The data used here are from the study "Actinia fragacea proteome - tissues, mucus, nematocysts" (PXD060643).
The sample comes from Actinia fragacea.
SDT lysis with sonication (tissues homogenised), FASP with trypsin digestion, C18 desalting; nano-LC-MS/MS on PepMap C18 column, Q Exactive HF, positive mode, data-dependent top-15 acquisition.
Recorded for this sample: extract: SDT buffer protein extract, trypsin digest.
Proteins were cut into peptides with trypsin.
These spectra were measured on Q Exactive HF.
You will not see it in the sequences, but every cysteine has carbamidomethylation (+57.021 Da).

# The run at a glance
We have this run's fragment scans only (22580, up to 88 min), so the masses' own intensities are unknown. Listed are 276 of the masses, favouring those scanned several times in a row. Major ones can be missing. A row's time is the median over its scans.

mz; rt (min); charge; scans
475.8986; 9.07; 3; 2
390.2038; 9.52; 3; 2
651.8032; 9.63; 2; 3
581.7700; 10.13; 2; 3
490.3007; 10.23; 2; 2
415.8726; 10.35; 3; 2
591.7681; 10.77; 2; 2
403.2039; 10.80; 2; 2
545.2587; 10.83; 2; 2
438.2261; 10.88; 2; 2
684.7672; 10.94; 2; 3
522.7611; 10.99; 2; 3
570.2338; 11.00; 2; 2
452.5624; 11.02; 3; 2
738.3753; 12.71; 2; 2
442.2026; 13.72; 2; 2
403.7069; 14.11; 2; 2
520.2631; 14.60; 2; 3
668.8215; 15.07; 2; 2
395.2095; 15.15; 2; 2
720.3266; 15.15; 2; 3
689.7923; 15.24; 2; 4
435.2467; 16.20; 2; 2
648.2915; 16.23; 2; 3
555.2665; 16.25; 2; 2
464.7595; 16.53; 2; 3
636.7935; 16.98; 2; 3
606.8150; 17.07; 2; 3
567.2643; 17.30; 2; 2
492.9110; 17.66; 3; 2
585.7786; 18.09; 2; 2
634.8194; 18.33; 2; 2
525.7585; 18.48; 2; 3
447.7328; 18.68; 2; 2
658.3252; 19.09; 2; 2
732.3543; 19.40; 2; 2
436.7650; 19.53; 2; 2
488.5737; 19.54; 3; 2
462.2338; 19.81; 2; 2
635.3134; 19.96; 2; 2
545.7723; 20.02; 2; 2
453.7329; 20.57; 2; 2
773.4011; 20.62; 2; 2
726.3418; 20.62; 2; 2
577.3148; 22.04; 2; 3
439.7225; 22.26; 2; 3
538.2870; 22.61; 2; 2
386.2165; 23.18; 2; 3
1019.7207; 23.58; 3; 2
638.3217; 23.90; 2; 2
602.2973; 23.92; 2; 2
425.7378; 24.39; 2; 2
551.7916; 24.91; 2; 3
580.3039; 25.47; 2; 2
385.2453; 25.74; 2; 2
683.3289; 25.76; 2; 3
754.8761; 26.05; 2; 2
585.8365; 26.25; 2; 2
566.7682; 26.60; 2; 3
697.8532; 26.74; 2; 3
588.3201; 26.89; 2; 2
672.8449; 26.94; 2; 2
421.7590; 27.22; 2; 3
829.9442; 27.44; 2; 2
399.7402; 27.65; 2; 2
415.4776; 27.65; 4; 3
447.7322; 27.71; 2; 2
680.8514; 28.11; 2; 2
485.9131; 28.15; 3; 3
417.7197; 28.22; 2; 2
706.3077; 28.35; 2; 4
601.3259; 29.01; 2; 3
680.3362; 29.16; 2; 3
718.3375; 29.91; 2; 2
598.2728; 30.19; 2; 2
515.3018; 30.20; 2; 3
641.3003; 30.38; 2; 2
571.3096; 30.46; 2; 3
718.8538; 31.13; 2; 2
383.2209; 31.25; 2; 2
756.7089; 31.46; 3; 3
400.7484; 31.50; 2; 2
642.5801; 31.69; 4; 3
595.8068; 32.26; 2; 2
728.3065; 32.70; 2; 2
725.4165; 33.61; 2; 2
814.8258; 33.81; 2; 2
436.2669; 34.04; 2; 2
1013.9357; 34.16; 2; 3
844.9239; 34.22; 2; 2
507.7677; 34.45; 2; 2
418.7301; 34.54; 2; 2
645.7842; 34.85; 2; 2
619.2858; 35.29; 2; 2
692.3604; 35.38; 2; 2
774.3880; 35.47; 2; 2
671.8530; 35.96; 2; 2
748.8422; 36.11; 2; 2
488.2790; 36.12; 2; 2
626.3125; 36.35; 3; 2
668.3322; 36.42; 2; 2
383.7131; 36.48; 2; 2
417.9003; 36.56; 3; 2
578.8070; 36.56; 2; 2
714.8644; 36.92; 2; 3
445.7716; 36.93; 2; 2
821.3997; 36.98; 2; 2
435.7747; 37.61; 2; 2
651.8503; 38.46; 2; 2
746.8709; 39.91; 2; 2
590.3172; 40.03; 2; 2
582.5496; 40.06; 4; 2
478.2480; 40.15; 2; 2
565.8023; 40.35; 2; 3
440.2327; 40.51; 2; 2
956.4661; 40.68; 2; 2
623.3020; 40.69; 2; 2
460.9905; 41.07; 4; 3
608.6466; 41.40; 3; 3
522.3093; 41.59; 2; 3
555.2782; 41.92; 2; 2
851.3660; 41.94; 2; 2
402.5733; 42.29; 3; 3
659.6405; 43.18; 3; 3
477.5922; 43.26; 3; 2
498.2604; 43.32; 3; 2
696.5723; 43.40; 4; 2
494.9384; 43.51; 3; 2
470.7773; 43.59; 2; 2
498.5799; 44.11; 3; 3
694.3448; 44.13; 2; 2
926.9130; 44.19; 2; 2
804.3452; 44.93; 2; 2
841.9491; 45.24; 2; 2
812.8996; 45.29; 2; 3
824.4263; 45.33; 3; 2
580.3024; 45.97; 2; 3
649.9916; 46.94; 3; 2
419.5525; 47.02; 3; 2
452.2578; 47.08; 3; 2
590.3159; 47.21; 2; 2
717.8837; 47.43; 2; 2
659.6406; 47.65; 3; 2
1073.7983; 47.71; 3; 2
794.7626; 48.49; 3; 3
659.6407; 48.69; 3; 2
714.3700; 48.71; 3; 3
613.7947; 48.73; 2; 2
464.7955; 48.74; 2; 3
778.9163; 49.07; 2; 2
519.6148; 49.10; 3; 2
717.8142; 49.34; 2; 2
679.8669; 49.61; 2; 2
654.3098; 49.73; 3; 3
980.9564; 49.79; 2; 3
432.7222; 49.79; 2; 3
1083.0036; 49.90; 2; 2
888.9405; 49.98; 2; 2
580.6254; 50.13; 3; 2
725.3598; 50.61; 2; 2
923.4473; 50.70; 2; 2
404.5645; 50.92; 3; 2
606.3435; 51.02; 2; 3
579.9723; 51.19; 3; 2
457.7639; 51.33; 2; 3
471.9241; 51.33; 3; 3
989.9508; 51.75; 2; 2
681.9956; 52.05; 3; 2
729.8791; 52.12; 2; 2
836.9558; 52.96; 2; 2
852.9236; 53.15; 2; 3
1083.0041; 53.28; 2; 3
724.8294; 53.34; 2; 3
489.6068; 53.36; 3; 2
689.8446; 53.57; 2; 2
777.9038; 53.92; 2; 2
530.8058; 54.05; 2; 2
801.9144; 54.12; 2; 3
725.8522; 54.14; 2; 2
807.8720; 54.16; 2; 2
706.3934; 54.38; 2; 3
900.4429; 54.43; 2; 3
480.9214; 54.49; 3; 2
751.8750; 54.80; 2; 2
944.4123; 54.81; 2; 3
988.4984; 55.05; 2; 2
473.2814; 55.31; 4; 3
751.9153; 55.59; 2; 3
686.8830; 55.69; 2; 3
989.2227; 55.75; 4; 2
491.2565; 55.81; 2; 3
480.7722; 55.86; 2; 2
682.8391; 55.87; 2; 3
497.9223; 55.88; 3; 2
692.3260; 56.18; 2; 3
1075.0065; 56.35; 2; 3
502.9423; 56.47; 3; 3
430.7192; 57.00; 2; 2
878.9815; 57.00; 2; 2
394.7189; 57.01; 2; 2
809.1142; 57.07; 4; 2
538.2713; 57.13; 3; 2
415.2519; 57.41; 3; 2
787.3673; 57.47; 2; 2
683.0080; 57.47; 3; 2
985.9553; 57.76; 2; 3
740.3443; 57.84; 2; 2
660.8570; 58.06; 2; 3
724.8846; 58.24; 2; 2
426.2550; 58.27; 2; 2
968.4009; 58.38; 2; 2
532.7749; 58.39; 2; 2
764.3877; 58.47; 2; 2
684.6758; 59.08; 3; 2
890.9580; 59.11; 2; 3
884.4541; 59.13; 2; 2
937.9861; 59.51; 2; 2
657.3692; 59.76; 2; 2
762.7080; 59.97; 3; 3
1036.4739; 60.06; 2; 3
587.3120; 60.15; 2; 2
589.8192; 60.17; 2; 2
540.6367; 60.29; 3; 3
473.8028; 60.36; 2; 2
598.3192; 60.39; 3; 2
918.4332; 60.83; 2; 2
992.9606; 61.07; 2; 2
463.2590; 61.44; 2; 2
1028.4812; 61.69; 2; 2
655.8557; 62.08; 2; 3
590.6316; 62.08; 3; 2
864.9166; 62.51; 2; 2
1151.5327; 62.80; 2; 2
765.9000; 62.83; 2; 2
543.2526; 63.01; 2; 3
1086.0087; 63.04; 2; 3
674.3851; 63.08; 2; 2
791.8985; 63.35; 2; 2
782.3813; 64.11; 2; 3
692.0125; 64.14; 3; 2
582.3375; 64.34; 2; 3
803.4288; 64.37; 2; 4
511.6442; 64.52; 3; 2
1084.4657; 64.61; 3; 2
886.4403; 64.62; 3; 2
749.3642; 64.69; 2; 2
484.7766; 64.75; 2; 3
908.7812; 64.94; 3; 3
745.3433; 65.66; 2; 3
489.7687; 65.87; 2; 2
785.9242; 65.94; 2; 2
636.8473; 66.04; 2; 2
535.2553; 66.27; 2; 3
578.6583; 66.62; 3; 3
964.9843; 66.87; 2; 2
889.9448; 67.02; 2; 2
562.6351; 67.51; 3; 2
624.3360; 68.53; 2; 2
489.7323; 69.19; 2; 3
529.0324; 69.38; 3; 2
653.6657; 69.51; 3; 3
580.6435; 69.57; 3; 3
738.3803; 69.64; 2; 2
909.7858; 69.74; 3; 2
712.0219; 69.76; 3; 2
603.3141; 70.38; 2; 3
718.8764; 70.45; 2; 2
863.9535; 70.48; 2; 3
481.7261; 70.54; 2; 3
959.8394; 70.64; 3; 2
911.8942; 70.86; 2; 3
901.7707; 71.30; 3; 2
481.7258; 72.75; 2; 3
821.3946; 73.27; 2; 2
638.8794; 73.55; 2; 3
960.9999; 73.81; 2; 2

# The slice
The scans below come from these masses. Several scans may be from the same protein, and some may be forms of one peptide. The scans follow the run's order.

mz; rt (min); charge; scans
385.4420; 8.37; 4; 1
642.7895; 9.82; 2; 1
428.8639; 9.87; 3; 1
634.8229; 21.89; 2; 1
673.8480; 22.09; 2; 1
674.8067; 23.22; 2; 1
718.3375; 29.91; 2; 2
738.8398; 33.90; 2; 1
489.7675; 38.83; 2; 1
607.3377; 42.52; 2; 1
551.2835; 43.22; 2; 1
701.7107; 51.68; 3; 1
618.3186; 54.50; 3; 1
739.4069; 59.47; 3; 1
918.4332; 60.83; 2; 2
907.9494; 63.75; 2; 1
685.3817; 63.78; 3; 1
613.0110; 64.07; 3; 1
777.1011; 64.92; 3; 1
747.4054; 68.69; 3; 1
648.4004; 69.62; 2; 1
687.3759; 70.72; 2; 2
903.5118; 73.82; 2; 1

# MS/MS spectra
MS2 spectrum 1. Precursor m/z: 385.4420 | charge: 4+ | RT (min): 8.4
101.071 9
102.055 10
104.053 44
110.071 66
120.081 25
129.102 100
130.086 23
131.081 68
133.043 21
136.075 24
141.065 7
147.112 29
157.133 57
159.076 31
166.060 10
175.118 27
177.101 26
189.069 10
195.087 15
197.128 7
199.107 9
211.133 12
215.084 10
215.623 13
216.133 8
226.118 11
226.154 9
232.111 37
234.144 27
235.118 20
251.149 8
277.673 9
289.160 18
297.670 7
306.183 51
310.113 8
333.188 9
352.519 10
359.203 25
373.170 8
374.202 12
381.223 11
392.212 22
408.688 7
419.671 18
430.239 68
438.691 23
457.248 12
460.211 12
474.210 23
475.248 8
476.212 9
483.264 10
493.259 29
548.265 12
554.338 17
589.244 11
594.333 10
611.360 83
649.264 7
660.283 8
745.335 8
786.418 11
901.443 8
Fragment assignments: y1 175.118, y3 333.188, y4 430.239, y4^2 215.623, y8 786.418, y9 901.443, y11^2 548.265, a2 157.133, H immonium 110.071, C(cam) immonium 133.043
Peptide matches: {"AICVGHDGGNKPGTR": "85%"}

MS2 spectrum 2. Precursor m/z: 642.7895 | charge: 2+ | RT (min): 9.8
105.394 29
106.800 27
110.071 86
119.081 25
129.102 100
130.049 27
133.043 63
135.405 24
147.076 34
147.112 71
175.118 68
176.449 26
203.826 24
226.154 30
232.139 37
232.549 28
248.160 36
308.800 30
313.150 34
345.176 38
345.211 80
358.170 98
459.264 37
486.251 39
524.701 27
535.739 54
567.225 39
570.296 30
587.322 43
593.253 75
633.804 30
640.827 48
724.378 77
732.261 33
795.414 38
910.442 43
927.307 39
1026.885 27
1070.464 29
Fragment assignments: y1 175.118, y2 232.139, y4 459.264, y5 587.322, y6 724.378, y7 795.414, y8 910.442, y9 1070.464, y9^2 535.739, y10^2 593.253, y5-NH3 570.296, H immonium 110.071, C(cam) immonium 133.043
Peptide matches: {"VDCDAHQNIGR": "99%"}

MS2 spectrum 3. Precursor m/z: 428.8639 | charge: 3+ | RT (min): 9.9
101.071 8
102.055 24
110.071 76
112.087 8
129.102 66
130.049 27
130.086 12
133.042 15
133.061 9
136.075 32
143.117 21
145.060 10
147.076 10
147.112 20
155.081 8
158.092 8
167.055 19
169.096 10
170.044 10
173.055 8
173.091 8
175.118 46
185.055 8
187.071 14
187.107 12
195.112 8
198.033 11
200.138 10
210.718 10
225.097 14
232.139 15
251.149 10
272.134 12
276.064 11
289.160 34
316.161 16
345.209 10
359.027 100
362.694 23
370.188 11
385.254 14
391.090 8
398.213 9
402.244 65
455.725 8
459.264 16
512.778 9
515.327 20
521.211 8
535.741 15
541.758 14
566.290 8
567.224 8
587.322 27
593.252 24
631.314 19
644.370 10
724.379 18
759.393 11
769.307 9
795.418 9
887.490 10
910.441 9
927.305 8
The same neutral mass as scan 2, at another charge and at about the same time. Recurring here: that scan's y2, y4, y5, y6, y7, y8, y9^2 and y10^2.
Fragment assignments: y1 175.118, y2 232.139, y4 459.264, y5 587.322, y6 724.379, y6^2 362.694, y7 795.418, y7^2 398.213, y8 910.441, y8^2 455.725, y9^2 535.741, y10^2 593.252, y1-NH3 158.092, a2 187.107, int(DCD) 391.090, Q immonium 101.071, H immonium 110.071, R-NH3 immonium 112.087, C(cam) immonium 133.042
Peptide matches: {"VDCDAHQNIGR": "99%"}

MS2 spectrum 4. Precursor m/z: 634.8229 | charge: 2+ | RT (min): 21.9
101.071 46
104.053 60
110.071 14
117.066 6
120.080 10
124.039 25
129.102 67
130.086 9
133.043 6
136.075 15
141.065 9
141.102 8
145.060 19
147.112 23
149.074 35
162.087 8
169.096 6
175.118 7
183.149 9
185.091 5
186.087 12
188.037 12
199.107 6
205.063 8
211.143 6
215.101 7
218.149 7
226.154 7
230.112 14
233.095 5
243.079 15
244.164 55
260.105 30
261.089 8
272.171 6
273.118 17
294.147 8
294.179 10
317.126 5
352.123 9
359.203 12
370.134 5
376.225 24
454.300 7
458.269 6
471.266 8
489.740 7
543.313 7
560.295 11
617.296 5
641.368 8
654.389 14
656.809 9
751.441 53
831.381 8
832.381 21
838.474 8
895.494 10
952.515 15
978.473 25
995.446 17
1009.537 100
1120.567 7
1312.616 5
Fragment assignments: y1 175.118, y2 272.171, y3 359.203, y4 458.269, y6 654.389, y7 751.441, y7^2 376.225, y8 838.474, y9 895.494, y10 952.515, y11 1009.537, b2 260.105, b3 317.126, y12-NH3 1120.567, y12-H2O^2 560.295, b2-NH3 243.079, int(PPV) 294.179, Q immonium 101.071, M immonium 104.053
Peptide matches: {"MQGGGSPPVVSPR": "99%"}

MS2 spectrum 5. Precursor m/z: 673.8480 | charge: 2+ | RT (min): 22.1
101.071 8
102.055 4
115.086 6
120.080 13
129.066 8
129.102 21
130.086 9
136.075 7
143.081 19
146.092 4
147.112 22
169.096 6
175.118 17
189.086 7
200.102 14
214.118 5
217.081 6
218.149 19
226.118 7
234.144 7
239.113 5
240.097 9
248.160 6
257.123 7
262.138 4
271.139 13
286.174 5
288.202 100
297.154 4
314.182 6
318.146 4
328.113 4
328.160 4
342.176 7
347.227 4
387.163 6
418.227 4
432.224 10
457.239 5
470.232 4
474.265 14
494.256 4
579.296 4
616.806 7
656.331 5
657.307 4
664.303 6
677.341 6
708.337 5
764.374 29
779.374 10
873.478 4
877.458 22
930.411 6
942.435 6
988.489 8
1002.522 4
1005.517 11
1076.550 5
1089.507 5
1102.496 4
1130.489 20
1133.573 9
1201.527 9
Fragment assignments: y1 147.112, y2 234.144, y3 347.227, y6 677.341, y7 764.374, y8 877.458, y9 1005.517, y10 1076.550, y11 1133.573, b2 143.081, b3 214.118, b4 271.139, b5 342.176, b6 470.232, y1-H2O 129.102, y1-NH3 130.086, y9-NH3 988.489, y9-H2O^2 494.256, a2 115.086, a5 314.182, int(AAG) 200.102, int(GAQ) 257.123, int(AGAQ) 328.160, Q immonium 101.071, E immonium 102.055
Peptide matches: {"AAAGAQLSSNELSK": "99%"}

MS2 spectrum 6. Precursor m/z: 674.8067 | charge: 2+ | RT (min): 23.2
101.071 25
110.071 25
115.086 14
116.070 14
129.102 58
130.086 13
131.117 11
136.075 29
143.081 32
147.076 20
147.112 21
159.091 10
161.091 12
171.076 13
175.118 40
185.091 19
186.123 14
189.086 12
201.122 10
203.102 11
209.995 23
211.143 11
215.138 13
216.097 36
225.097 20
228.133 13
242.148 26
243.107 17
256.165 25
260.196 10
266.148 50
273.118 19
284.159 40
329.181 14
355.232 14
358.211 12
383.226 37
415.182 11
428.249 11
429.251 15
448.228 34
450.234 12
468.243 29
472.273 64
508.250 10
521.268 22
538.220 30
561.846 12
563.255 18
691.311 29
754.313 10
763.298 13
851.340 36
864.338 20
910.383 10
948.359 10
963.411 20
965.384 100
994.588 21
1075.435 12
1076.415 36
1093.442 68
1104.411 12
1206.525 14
Fragment assignments: y1 175.118, y3 448.228, y4 563.255, y5 691.311, y6 851.340, y7 965.384, y8 1093.442, y9 1206.525, b2 143.081, b3 256.165, y7-NH3 948.359, y8-H2O 1075.435, y8-NH3 1076.415, y8-H2O^2 538.220, a2 115.086, Q immonium 101.071, W immonium 159.091
Peptide matches: {"AAIQNCQDSWR": "99%"}

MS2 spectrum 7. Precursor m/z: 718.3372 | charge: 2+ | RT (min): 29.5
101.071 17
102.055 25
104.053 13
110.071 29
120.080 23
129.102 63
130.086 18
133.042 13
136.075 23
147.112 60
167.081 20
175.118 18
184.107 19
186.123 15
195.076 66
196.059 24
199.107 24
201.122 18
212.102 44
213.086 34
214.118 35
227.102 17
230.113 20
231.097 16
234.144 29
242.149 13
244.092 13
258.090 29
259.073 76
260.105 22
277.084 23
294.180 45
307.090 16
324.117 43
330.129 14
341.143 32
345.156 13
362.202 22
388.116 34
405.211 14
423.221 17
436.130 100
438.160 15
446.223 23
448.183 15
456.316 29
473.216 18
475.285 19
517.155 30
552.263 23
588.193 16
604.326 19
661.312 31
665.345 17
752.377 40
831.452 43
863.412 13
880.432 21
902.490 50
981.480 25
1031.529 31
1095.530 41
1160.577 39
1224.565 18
Fragment assignments: y1 147.112, y2 294.180, y3 423.221, y4 552.263, y5 665.345, y6 752.377, y7 880.432, y8 981.480, y9 1095.530, y10 1224.565, y11^2 661.312, b2 212.102, b3 341.143, y1-H2O 129.102, y1-NH3 130.086, y3-H2O 405.211, y7-NH3 863.412, b2-NH3 195.076, b3-NH3 324.117, b4-NH3 438.160, a2 184.107, Q immonium 101.071, E immonium 102.055, F immonium 120.080
Peptide matches: {"NPENTQSIEEFK": "99%"}

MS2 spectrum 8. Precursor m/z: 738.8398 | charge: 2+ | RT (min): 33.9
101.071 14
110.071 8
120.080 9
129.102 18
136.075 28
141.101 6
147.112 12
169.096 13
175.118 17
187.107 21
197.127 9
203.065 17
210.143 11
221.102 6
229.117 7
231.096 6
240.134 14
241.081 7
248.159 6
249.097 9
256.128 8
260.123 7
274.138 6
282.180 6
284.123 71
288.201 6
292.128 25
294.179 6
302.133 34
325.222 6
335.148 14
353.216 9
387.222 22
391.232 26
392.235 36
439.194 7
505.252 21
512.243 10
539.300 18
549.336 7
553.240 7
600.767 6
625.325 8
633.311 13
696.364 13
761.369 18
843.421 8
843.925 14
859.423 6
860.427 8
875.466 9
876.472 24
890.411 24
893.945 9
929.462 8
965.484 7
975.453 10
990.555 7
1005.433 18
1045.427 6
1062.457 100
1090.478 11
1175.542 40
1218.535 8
Fragment assignments: y1 175.118, y2 335.148, y4 505.252, y5 633.311, y6 761.369, y7 890.411, y8 1005.433, y9 1062.457, y10 1175.542, b2 203.065, b3 302.133, y9-NH3 1045.427, b3-H2O 284.123, a3 274.138, int(SV-H2O) 169.096, int(SV) 187.107, Q immonium 101.071
Peptide matches: {"DSVLGDEQQGICR": "99%"}

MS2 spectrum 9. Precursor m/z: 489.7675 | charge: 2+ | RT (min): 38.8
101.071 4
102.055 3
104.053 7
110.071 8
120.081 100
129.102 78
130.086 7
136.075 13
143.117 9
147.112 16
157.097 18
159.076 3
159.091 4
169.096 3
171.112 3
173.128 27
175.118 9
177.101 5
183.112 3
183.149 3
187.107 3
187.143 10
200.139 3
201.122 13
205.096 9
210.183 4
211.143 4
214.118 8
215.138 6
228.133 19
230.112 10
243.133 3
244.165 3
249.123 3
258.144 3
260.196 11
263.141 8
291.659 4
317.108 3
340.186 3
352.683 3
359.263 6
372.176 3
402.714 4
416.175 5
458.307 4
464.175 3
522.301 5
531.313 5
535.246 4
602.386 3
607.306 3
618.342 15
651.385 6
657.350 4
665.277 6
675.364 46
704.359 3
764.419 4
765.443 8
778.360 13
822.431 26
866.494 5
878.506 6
Fragment assignments: y1 147.112, y2 260.196, y3 359.263, y5 531.313, y6 618.342, y7 675.364, y8 822.431, b2 157.097, y1-NH3 130.086, y7-H2O 657.350, y8-H2O^2 402.714, a2 129.102, int(FG-CO) 177.101, int(FG) 205.096, int(GSGD) 317.108, F immonium 120.081
Peptide matches: {"GVFGSGDVLK": "99%"}

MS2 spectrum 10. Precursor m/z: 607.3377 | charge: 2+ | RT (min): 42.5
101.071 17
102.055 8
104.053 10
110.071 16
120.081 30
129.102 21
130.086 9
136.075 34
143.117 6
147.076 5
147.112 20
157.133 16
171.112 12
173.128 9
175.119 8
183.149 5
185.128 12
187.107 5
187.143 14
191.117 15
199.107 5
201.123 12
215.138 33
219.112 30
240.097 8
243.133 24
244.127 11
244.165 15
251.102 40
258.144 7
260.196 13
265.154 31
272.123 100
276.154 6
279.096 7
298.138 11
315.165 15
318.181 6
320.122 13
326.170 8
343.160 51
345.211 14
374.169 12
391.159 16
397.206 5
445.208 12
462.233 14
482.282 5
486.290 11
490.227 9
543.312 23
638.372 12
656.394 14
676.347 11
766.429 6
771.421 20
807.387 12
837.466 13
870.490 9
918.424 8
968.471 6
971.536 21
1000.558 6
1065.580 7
Fragment assignments: y1 147.112, y2 276.154, y4 486.290, y5 543.312, y6 656.394, y7 771.421, y8 870.490, y9 971.536, b2 243.133, y1-H2O 129.102, y1-NH3 130.086, y2-H2O 258.144, b3-H2O 326.170, a2 215.138, int(GPIE) 397.206, E immonium 102.055
Peptide matches: {"IETVDIGPIEK": "99%"}

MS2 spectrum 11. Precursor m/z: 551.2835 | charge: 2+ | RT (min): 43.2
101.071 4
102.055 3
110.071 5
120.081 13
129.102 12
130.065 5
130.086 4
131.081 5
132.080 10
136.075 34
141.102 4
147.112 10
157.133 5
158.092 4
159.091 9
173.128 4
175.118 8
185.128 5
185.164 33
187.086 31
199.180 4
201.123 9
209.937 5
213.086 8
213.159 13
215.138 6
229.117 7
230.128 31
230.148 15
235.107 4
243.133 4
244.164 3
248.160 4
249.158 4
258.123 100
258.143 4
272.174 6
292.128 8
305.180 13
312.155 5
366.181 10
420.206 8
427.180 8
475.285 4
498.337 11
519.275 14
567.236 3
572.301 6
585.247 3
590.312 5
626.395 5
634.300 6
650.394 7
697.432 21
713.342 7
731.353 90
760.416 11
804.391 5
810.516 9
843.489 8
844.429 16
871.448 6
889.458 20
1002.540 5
Fragment assignments: y1 147.112, y2 248.160, y3 305.180, y4 420.206, y5 519.275, y6 634.300, y7 731.353, y7^2 366.181, y8 844.429, b2 258.123, y1-H2O 129.102, y1-NH3 130.086, y2-H2O 230.148, y7-H2O 713.342, a2 230.128, int(PD) 213.086, int(PDV) 312.155, int(PDVD) 427.180, int(PDVDGT) 585.247, W immonium 159.091
Peptide matches: {"AWIPDVDGTK": "99%"}

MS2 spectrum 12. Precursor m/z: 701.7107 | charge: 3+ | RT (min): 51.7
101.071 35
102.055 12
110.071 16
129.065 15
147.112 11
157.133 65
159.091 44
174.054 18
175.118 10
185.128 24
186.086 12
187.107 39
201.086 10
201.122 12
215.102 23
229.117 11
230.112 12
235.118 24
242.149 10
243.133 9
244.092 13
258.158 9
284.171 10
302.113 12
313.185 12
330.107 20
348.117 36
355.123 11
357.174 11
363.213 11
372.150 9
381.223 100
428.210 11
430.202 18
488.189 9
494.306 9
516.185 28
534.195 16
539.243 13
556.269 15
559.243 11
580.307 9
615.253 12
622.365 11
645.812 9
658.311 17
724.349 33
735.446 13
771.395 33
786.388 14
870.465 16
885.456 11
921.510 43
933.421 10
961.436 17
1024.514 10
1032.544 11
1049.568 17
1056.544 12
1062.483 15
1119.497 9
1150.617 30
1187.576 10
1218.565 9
Fragment assignments: y1 147.112, y2 284.171, y3 381.223, y4 494.306, y5 622.365, y6 735.446, y8 921.510, y9 1049.568, y10 1150.617, b2 185.128, b3 313.185, b5 556.269, y3-H2O 363.213, y9-NH3 1032.544, b5-NH3 539.243, a2 157.133, int(NEL) 357.174, int(QNE) 372.150, int(NELA) 428.210, Q immonium 101.071, E immonium 102.055, H immonium 110.071
Peptide matches: {"AIQNELANVTQGEIQIPHK": "99%"}

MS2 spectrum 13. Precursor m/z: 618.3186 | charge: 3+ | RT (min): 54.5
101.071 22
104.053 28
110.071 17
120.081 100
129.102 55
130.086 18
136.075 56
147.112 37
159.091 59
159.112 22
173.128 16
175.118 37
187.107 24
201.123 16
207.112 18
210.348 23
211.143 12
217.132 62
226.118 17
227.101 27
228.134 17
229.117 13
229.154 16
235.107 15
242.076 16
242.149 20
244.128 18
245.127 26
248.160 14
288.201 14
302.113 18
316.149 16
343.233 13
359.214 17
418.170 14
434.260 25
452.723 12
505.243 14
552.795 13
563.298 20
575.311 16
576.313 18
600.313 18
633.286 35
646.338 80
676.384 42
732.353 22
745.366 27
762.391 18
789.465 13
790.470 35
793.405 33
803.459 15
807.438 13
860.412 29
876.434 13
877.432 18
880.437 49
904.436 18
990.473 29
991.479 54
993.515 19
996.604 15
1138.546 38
Fragment assignments: y1 147.112, y4 434.260, y6 646.338, y7 793.405, y8 880.437, y9 993.515, b2 244.128, b5 633.286, b6 732.353, b7 860.412, y1-H2O 129.102, y1-NH3 130.086, b2-H2O 226.118, b2-NH3 227.101, Q immonium 101.071, F immonium 120.081, Y immonium 136.075
Peptide matches: {"DKYPEVQISFPDSSLK": "99%"}

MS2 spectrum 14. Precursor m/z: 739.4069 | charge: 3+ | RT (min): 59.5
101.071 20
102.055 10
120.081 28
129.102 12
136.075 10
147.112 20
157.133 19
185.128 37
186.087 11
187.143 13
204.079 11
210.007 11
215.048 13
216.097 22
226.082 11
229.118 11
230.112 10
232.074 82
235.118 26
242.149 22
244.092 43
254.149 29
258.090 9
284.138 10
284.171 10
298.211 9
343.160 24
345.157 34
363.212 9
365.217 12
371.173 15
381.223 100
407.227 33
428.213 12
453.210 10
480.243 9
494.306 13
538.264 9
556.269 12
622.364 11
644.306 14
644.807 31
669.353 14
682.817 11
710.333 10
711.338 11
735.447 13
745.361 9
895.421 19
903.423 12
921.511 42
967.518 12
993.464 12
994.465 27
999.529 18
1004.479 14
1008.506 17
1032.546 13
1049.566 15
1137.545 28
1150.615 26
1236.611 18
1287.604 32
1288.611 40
Compared with scan 12, the neutral mass is about 113.09 Da heavier. Shared peaks include scan 12's y2, y3, y4, y5, y6, y8, y9 and y10. Shifted by that mass: that scan's b2 to 298.211 (b3 here), b5 to 669.353 (b6 here).
Fragment assignments: y1 147.112, y2 284.171, y3 381.223, y4 494.306, y5 622.364, y6 735.447, y8 921.511, y9 1049.566, y10 1150.615, b2 185.128, b3 298.211, b6 669.353, b9 967.518, y1-H2O 129.102, y3-H2O 363.212, y9-NH3 1032.546, a2 157.133, int(NELA) 428.213, Q immonium 101.071, E immonium 102.055
Peptide matches: {"LAIQNELANVTQGEIQIPHK": "99%"}

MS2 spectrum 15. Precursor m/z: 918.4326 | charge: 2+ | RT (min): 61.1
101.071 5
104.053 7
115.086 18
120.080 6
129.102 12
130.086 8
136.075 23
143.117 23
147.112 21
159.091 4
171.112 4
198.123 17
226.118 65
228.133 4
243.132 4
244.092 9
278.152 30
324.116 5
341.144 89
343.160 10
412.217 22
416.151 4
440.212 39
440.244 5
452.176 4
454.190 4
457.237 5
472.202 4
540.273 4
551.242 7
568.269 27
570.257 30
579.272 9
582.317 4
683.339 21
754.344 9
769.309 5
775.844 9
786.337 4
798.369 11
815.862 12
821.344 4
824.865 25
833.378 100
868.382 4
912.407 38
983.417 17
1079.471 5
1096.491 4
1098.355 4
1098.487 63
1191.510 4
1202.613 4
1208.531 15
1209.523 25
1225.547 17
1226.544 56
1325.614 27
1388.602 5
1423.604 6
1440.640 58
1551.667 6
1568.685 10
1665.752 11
Fragment assignments: -
Peptide matches: not identified

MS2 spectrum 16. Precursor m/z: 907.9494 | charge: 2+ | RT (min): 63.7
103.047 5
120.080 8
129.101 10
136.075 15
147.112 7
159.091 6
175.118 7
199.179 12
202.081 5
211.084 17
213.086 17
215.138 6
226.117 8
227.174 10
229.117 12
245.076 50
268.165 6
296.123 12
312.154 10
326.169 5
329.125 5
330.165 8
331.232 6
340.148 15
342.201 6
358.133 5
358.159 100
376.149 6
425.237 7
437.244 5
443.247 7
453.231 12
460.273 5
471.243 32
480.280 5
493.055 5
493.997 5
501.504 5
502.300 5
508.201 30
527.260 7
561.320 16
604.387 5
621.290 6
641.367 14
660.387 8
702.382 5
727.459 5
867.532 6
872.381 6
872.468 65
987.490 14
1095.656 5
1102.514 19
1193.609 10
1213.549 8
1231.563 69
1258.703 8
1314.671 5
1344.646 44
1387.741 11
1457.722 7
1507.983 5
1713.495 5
Fragment assignments: y1 147.112, y3 331.232, y4 460.273, y5 561.320, y6 660.387, y8 872.468, y9 987.490, y10 1102.514, y11 1231.563, y12 1344.646, y13 1457.722, b2 245.076, b3 358.159, b4 471.243, y1-H2O 129.101, y4-NH3 443.247, y11-H2O 1213.549, b3-H2O 340.148, b4-H2O 453.231, a3 330.165, int(LL-CO) 199.179, int(DP) 213.086, int(LL) 227.174, int(DL) 229.117, int(PDV) 312.154, int(DLL) 342.201
Peptide matches: {"EDLLIEDDPDVTEALK": "99%"}

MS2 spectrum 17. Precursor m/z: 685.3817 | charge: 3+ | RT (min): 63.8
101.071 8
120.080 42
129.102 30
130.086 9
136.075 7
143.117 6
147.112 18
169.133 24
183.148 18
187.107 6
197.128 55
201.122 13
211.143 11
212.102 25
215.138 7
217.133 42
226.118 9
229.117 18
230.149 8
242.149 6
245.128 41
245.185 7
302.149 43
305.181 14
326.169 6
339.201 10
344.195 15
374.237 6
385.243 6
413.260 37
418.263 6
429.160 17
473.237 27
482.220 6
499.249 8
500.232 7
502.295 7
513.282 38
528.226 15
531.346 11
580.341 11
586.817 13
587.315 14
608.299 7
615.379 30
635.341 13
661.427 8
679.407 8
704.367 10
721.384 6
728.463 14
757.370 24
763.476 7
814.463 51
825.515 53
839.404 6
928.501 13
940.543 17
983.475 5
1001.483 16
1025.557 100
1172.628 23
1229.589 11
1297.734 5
Fragment assignments: y1 147.112, y3 374.237, y4 502.295, y5 615.379, y6 728.463, y7 825.515, y7^2 413.260, y8 940.543, y11 1297.734, b2 230.149, b7 757.370, b9 1001.483, b11 1229.589, y1-H2O 129.102, y1-NH3 130.086, b9-H2O 983.475, int(LDP) 326.169, int(VPF) 344.195, int(PSED) 429.160, int(PFLD) 473.237, int(PSEDV) 528.226, int(PIIQQ) 580.341, int(PIIQQV) 679.407, Q immonium 101.071, F immonium 120.080
Peptide matches: {"TKPSEDVPFLDPIIQQVK": "90%"}

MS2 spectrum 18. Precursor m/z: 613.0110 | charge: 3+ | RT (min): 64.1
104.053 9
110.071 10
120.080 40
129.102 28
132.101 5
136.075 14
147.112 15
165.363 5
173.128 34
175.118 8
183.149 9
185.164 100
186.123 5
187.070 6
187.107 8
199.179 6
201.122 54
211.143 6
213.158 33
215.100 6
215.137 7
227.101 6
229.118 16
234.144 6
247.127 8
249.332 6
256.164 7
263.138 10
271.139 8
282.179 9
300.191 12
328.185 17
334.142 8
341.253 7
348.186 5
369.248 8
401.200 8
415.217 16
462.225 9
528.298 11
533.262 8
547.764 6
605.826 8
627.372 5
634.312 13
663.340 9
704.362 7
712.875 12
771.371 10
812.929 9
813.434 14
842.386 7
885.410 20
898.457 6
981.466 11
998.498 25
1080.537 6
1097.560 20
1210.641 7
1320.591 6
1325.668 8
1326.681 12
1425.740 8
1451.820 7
Fragment assignments: y1 147.112, y2 234.144, y3 348.186, y4 462.225, y5 533.262, y6 634.312, y7 771.371, y8 885.410, y9 998.498, y10 1097.560, y11 1210.641, y11^2 605.826, y12 1325.668, y12^2 663.340, y13^2 712.875, y15^2 812.929, b2 213.158, b3 300.191, b6 627.372, y1-H2O 129.102, y9-NH3 981.466, y10-NH3 1080.537, y13-NH3^2 704.362, b3-H2O 282.179, a2 185.164, int(IS-CO) 173.128, int(VD-CO) 187.107, int(IS) 201.122, int(VD) 215.100, int(DI) 229.118, int(IVD) 328.185, int(SIVD) 415.217, H immonium 110.071, y15^2 iso1 813.434, y12 iso1 1326.681
Peptide matches: {"VISIVDIVLNHTANNSK": "99%"}

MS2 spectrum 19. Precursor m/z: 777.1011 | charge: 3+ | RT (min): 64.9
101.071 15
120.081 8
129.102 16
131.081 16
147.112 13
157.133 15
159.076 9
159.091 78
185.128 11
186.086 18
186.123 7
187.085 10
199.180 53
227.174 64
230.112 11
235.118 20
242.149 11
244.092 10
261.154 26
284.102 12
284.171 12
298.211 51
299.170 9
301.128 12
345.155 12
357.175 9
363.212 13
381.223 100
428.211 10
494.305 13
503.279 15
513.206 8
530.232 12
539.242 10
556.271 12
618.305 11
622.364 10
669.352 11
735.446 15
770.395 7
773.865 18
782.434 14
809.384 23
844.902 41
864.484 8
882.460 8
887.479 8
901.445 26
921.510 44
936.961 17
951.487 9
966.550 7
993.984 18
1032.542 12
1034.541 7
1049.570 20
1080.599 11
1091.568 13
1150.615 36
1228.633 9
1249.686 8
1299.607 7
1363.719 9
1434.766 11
Relative to scan 14, this peptide measures about 113.08 Da heavier. The peaks in common include scan 14's y2, y3, y4, y5, y6, y8, y9 and y10. Moved by the same mass: that scan's b2 to 298.211 (b3 here), b6 to 782.434 (b7 here), b9 to 1080.599 (b10 here).
Fragment assignments: y1 147.112, y2 284.171, y3 381.223, y4 494.305, y5 622.364, y6 735.446, y7 864.484, y8 921.510, y9 1049.570, y10 1150.615, y11 1249.686, y12 1363.719, y13 1434.766, b2 227.174, b3 298.211, b7 782.434, b9 966.550, b10 1080.599, y1-H2O 129.102, y3-H2O 363.212, y9-NH3 1032.542, y17-NH3^2 951.487, a2 199.180, int(LA-CO) 157.133, int(LA) 185.128, int(AN) 186.086, int(TQ) 230.112, int(PH) 235.118, int(IQ) 242.149, int(NE) 244.092, int(LAN) 299.170, int(NEL) 357.175, int(NELA) 428.211, Q immonium 101.071
Peptide matches: {"ILAIQNELANVTQGEIQIPHK": "99%"}

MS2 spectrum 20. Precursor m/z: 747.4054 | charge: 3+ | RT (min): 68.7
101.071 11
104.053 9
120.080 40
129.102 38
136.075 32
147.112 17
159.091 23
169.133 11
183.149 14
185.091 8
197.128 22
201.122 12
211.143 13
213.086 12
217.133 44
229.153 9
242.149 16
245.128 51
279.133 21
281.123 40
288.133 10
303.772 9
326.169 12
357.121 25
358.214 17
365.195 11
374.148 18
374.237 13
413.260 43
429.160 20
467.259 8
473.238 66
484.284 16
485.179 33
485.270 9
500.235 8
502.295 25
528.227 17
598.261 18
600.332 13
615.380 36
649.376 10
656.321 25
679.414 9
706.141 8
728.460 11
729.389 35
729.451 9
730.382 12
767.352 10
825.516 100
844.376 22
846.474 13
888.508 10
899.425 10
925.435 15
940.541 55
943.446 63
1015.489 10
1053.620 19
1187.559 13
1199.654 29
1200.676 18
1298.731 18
Against scan 17, the neutral mass is about 186.07 Da heavier. Recurring here: scan 17's y1, y3, y4, y5, y6, y7, y7^2 and y8. Shifted by that mass: that scan's b7 to 943.446 (b8 here), b9 to 1187.559 (b10 here).
Fragment assignments: y1 147.112, y3 374.237, y4 502.295, y5 615.380, y6 728.460, y7 825.516, y7^2 413.260, y8 940.541, y9 1053.620, y10 1200.676, y11^2 649.376, b2 288.133, b7 844.376, b8 943.446, b10 1187.559, y1-H2O 129.102, y2-NH3 229.153, y4-H2O 484.284, y4-NH3 485.270, b8-H2O 925.435, int(LDP) 326.169, int(PSED) 429.160, int(PFLD) 473.238, int(PSEDV) 528.227, int(PIIQQV) 679.414, Q immonium 101.071, F immonium 120.080, W immonium 159.091
Peptide matches: {"WTKPSEDVPFLDPIIQQVK": "99%"}

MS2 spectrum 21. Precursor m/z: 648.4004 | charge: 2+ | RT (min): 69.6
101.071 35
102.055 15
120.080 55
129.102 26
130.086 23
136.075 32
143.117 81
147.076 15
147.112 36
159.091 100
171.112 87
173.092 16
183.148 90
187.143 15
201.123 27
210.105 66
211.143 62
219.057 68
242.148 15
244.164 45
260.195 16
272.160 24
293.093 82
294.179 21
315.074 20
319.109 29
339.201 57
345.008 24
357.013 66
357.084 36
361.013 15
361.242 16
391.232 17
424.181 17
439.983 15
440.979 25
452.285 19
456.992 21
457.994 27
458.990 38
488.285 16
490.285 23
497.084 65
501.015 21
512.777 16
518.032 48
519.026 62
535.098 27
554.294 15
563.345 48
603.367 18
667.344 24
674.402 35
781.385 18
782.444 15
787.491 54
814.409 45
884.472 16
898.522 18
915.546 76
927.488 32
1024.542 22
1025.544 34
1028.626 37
Fragment assignments: y1 147.112, y2 260.195, y3 361.242, y4 490.285, y5 603.367, y6 674.402, y7 787.491, y8 915.546, y9 1028.626, y10^2 563.345, b2 171.112, y1-H2O 129.102, y1-NH3 130.086, y8-NH3 898.522, a2 143.117, int(PLQ) 339.201, int(IPLQ) 452.285, Q immonium 101.071, E immonium 102.055
Peptide matches: {"GIPLQIALETLK": "99%"}

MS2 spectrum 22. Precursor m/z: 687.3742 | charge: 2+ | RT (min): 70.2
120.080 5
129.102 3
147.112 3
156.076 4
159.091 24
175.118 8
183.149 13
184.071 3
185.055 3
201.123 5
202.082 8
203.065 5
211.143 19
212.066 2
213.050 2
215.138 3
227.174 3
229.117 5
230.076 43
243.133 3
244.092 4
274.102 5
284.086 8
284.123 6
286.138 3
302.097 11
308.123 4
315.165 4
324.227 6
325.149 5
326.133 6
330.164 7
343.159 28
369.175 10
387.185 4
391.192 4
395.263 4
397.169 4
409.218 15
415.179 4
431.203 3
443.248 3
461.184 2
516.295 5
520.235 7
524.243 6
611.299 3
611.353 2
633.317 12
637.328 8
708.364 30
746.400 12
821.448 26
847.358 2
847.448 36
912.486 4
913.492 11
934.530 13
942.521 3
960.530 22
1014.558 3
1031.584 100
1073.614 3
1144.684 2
Fragment assignments: y1 175.118, y3 409.218, y4 524.243, y5 637.328, y6 708.364, y7 821.448, y8 934.530, y9 1031.584, y9^2 516.295, b2 230.076, b3 343.159, y9-NH3 1014.558, b2-H2O 212.066, b2-NH3 213.050, b3-H2O 325.149, b3-NH3 326.133, a2 202.082, a3 315.165, int(LP-CO) 183.149, int(DS-H2O) 185.055, int(DL-CO) 201.123, int(DS) 203.065, int(LP) 211.143, int(LI) 227.174, int(DL) 229.117, int(LPL) 324.227, int(AIDS) 387.185, int(PLIA) 395.263, F immonium 120.080
Peptide matches: {"NDLPLIAIDSFR": "99%"}

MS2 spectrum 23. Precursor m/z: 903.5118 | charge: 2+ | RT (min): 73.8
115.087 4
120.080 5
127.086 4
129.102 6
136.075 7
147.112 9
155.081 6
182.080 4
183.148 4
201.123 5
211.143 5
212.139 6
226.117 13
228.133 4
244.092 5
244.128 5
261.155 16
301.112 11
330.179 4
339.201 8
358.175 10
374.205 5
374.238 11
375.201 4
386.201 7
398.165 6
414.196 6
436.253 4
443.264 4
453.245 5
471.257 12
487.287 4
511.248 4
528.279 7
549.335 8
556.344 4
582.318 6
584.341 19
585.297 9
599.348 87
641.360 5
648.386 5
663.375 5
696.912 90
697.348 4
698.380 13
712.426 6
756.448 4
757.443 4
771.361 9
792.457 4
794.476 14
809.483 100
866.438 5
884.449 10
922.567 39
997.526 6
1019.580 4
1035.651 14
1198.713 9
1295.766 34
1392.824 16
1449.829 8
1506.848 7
Fragment assignments: y1 147.112, y2 261.155, y3 374.238, y5 599.348, y6 712.426, y7 809.483, y8 922.567, y9 1035.651, y10 1198.713, y11 1295.766, y11^2 648.386, y12 1392.824, y12^2 696.912, y13 1449.829, y14 1506.848, b5 414.196, b6 511.248, b8 771.361, b9 884.449, b10 997.526, y1-H2O 129.102, y2-NH3 244.128, y5-NH3 582.318, y7-NH3 792.457, b9-H2O 866.438, a5 386.201, int(GP-CO) 127.086, int(GP) 155.081, int(LP-CO) 183.148, int(LP) 211.143, int(PQ) 226.117, int(LN) 228.133, int(LPQ) 339.201, int(PPY) 358.175, int(PYL) 374.205, int(PLPQ) 436.253, int(PQLN) 453.245, int(PPYL) 471.257, int(PYLL) 487.287, int(PLPQL) 549.335, int(PPYLL) 584.341, int(PLPQLN) 663.375, Y immonium 136.075
Peptide matches: {"ADIGGPPYLLPLPQLNK": "99%"}

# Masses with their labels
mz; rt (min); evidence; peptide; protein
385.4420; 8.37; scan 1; AICVGHDGGNKPGTR; Uncharacterized protein LOC116290008 (A0A6P8H8T6)
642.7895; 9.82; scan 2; VDCDAHQNIGR; Endoplasmic reticulum resident protein 44-like (A0A6P8IZQ9)
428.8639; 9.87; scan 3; VDCDAHQNIGR; Endoplasmic reticulum resident protein 44-like (A0A6P8IZQ9)
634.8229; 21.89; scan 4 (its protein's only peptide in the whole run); MQGGGSPPVVSPR; KH domain-containing, RNA-binding, signal transduction-associated protein 2-like isoform X1 (A0A6P8HJ11) (rests on one peptide)
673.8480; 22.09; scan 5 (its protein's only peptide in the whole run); AAAGAQLSSNELSK; Nuclear receptor coactivator 5-like (A0A6P8IVQ4) (rests on one peptide)
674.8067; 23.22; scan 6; AAIQNCQDSWR; 6-phosphogluconate dehydrogenase, decarboxylating (A0A6P8IBN0)
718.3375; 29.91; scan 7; NPENTQSIEEFK; Endoplasmic reticulum resident protein 44-like (A0A6P8IZQ9)
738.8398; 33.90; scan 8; DSVLGDEQQGICR; Vigilin-like (A0A6P8HFY0)
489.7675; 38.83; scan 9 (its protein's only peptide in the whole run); GVFGSGDVLK; Uncharacterized protein LOC116296455 (A0A6P8I6J5) (rests on one peptide)
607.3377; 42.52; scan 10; IETVDIGPIEK; Uncharacterized protein LOC116290008 (A0A6P8H8T6)
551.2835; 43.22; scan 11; AWIPDVDGTK; Uncharacterized protein LOC116290008 (A0A6P8H8T6)
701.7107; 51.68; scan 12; AIQNELANVTQGEIQIPHK; Vigilin-like (A0A6P8HFY0)
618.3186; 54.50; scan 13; DKYPEVQISFPDSSLK; Vigilin-like (A0A6P8HFY0)
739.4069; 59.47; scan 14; LAIQNELANVTQGEIQIPHK; Vigilin-like (A0A6P8HFY0)
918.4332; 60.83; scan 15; no label; -
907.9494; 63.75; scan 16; EDLLIEDDPDVTEALK; Cytochrome b-c1 complex subunit 7 (A0A6P8HJP9)
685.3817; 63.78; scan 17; TKPSEDVPFLDPIIQQVK; Cytochrome b-c1 complex subunit 7 (A0A6P8HJP9)
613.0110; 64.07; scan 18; VISIVDIVLNHTANNSK; Glycogen debranching enzyme (A0A6P8INB7)
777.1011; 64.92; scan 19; ILAIQNELANVTQGEIQIPHK; Vigilin-like (A0A6P8HFY0)
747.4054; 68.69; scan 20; WTKPSEDVPFLDPIIQQVK; Cytochrome b-c1 complex subunit 7 (A0A6P8HJP9)
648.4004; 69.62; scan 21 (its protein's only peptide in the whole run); GIPLQIALETLK; Ribokinase (A0A6P8IB40) (rests on one peptide)
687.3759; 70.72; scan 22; NDLPLIAIDSFR; Endoplasmic reticulum resident protein 44-like (A0A6P8IZQ9)
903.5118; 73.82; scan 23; ADIGGPPYLLPLPQLNK; Ester hydrolase C11orf54 homolog (A0A6P8H9Y2)

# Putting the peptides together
- Scans 1, 10 and 11: 3 peptides of Uncharacterized protein LOC116290008 (LOC116290008, A0A6P8H8T6, Actinia tenebrosa). These scans cover residues 837-847, 969-983 and 1006-1015 of its 1753 residues.
- Scans 2, 3, 7 and 22: 3 peptides of Endoplasmic reticulum resident protein 44-like (LOC116306711, A0A6P8IZQ9, Actinia tenebrosa). These scans cover residues 84-94, 263-274 and 310-321 of its 430 residues.
- Scans 8, 12, 13, 14 and 19: 5 peptides of Vigilin-like (LOC116290901, A0A6P8HFY0, Actinia tenebrosa). These scans cover residues 108-120, 548-563 and 656-676 of its 1288 residues.
- Scans 16, 17 and 20: 3 peptides of Cytochrome b-c1 complex subunit 7 (LOC116290071, A0A6P8HJP9, Actinia tenebrosa). These scans cover residues 43-58 and 90-108 of its 120 residues.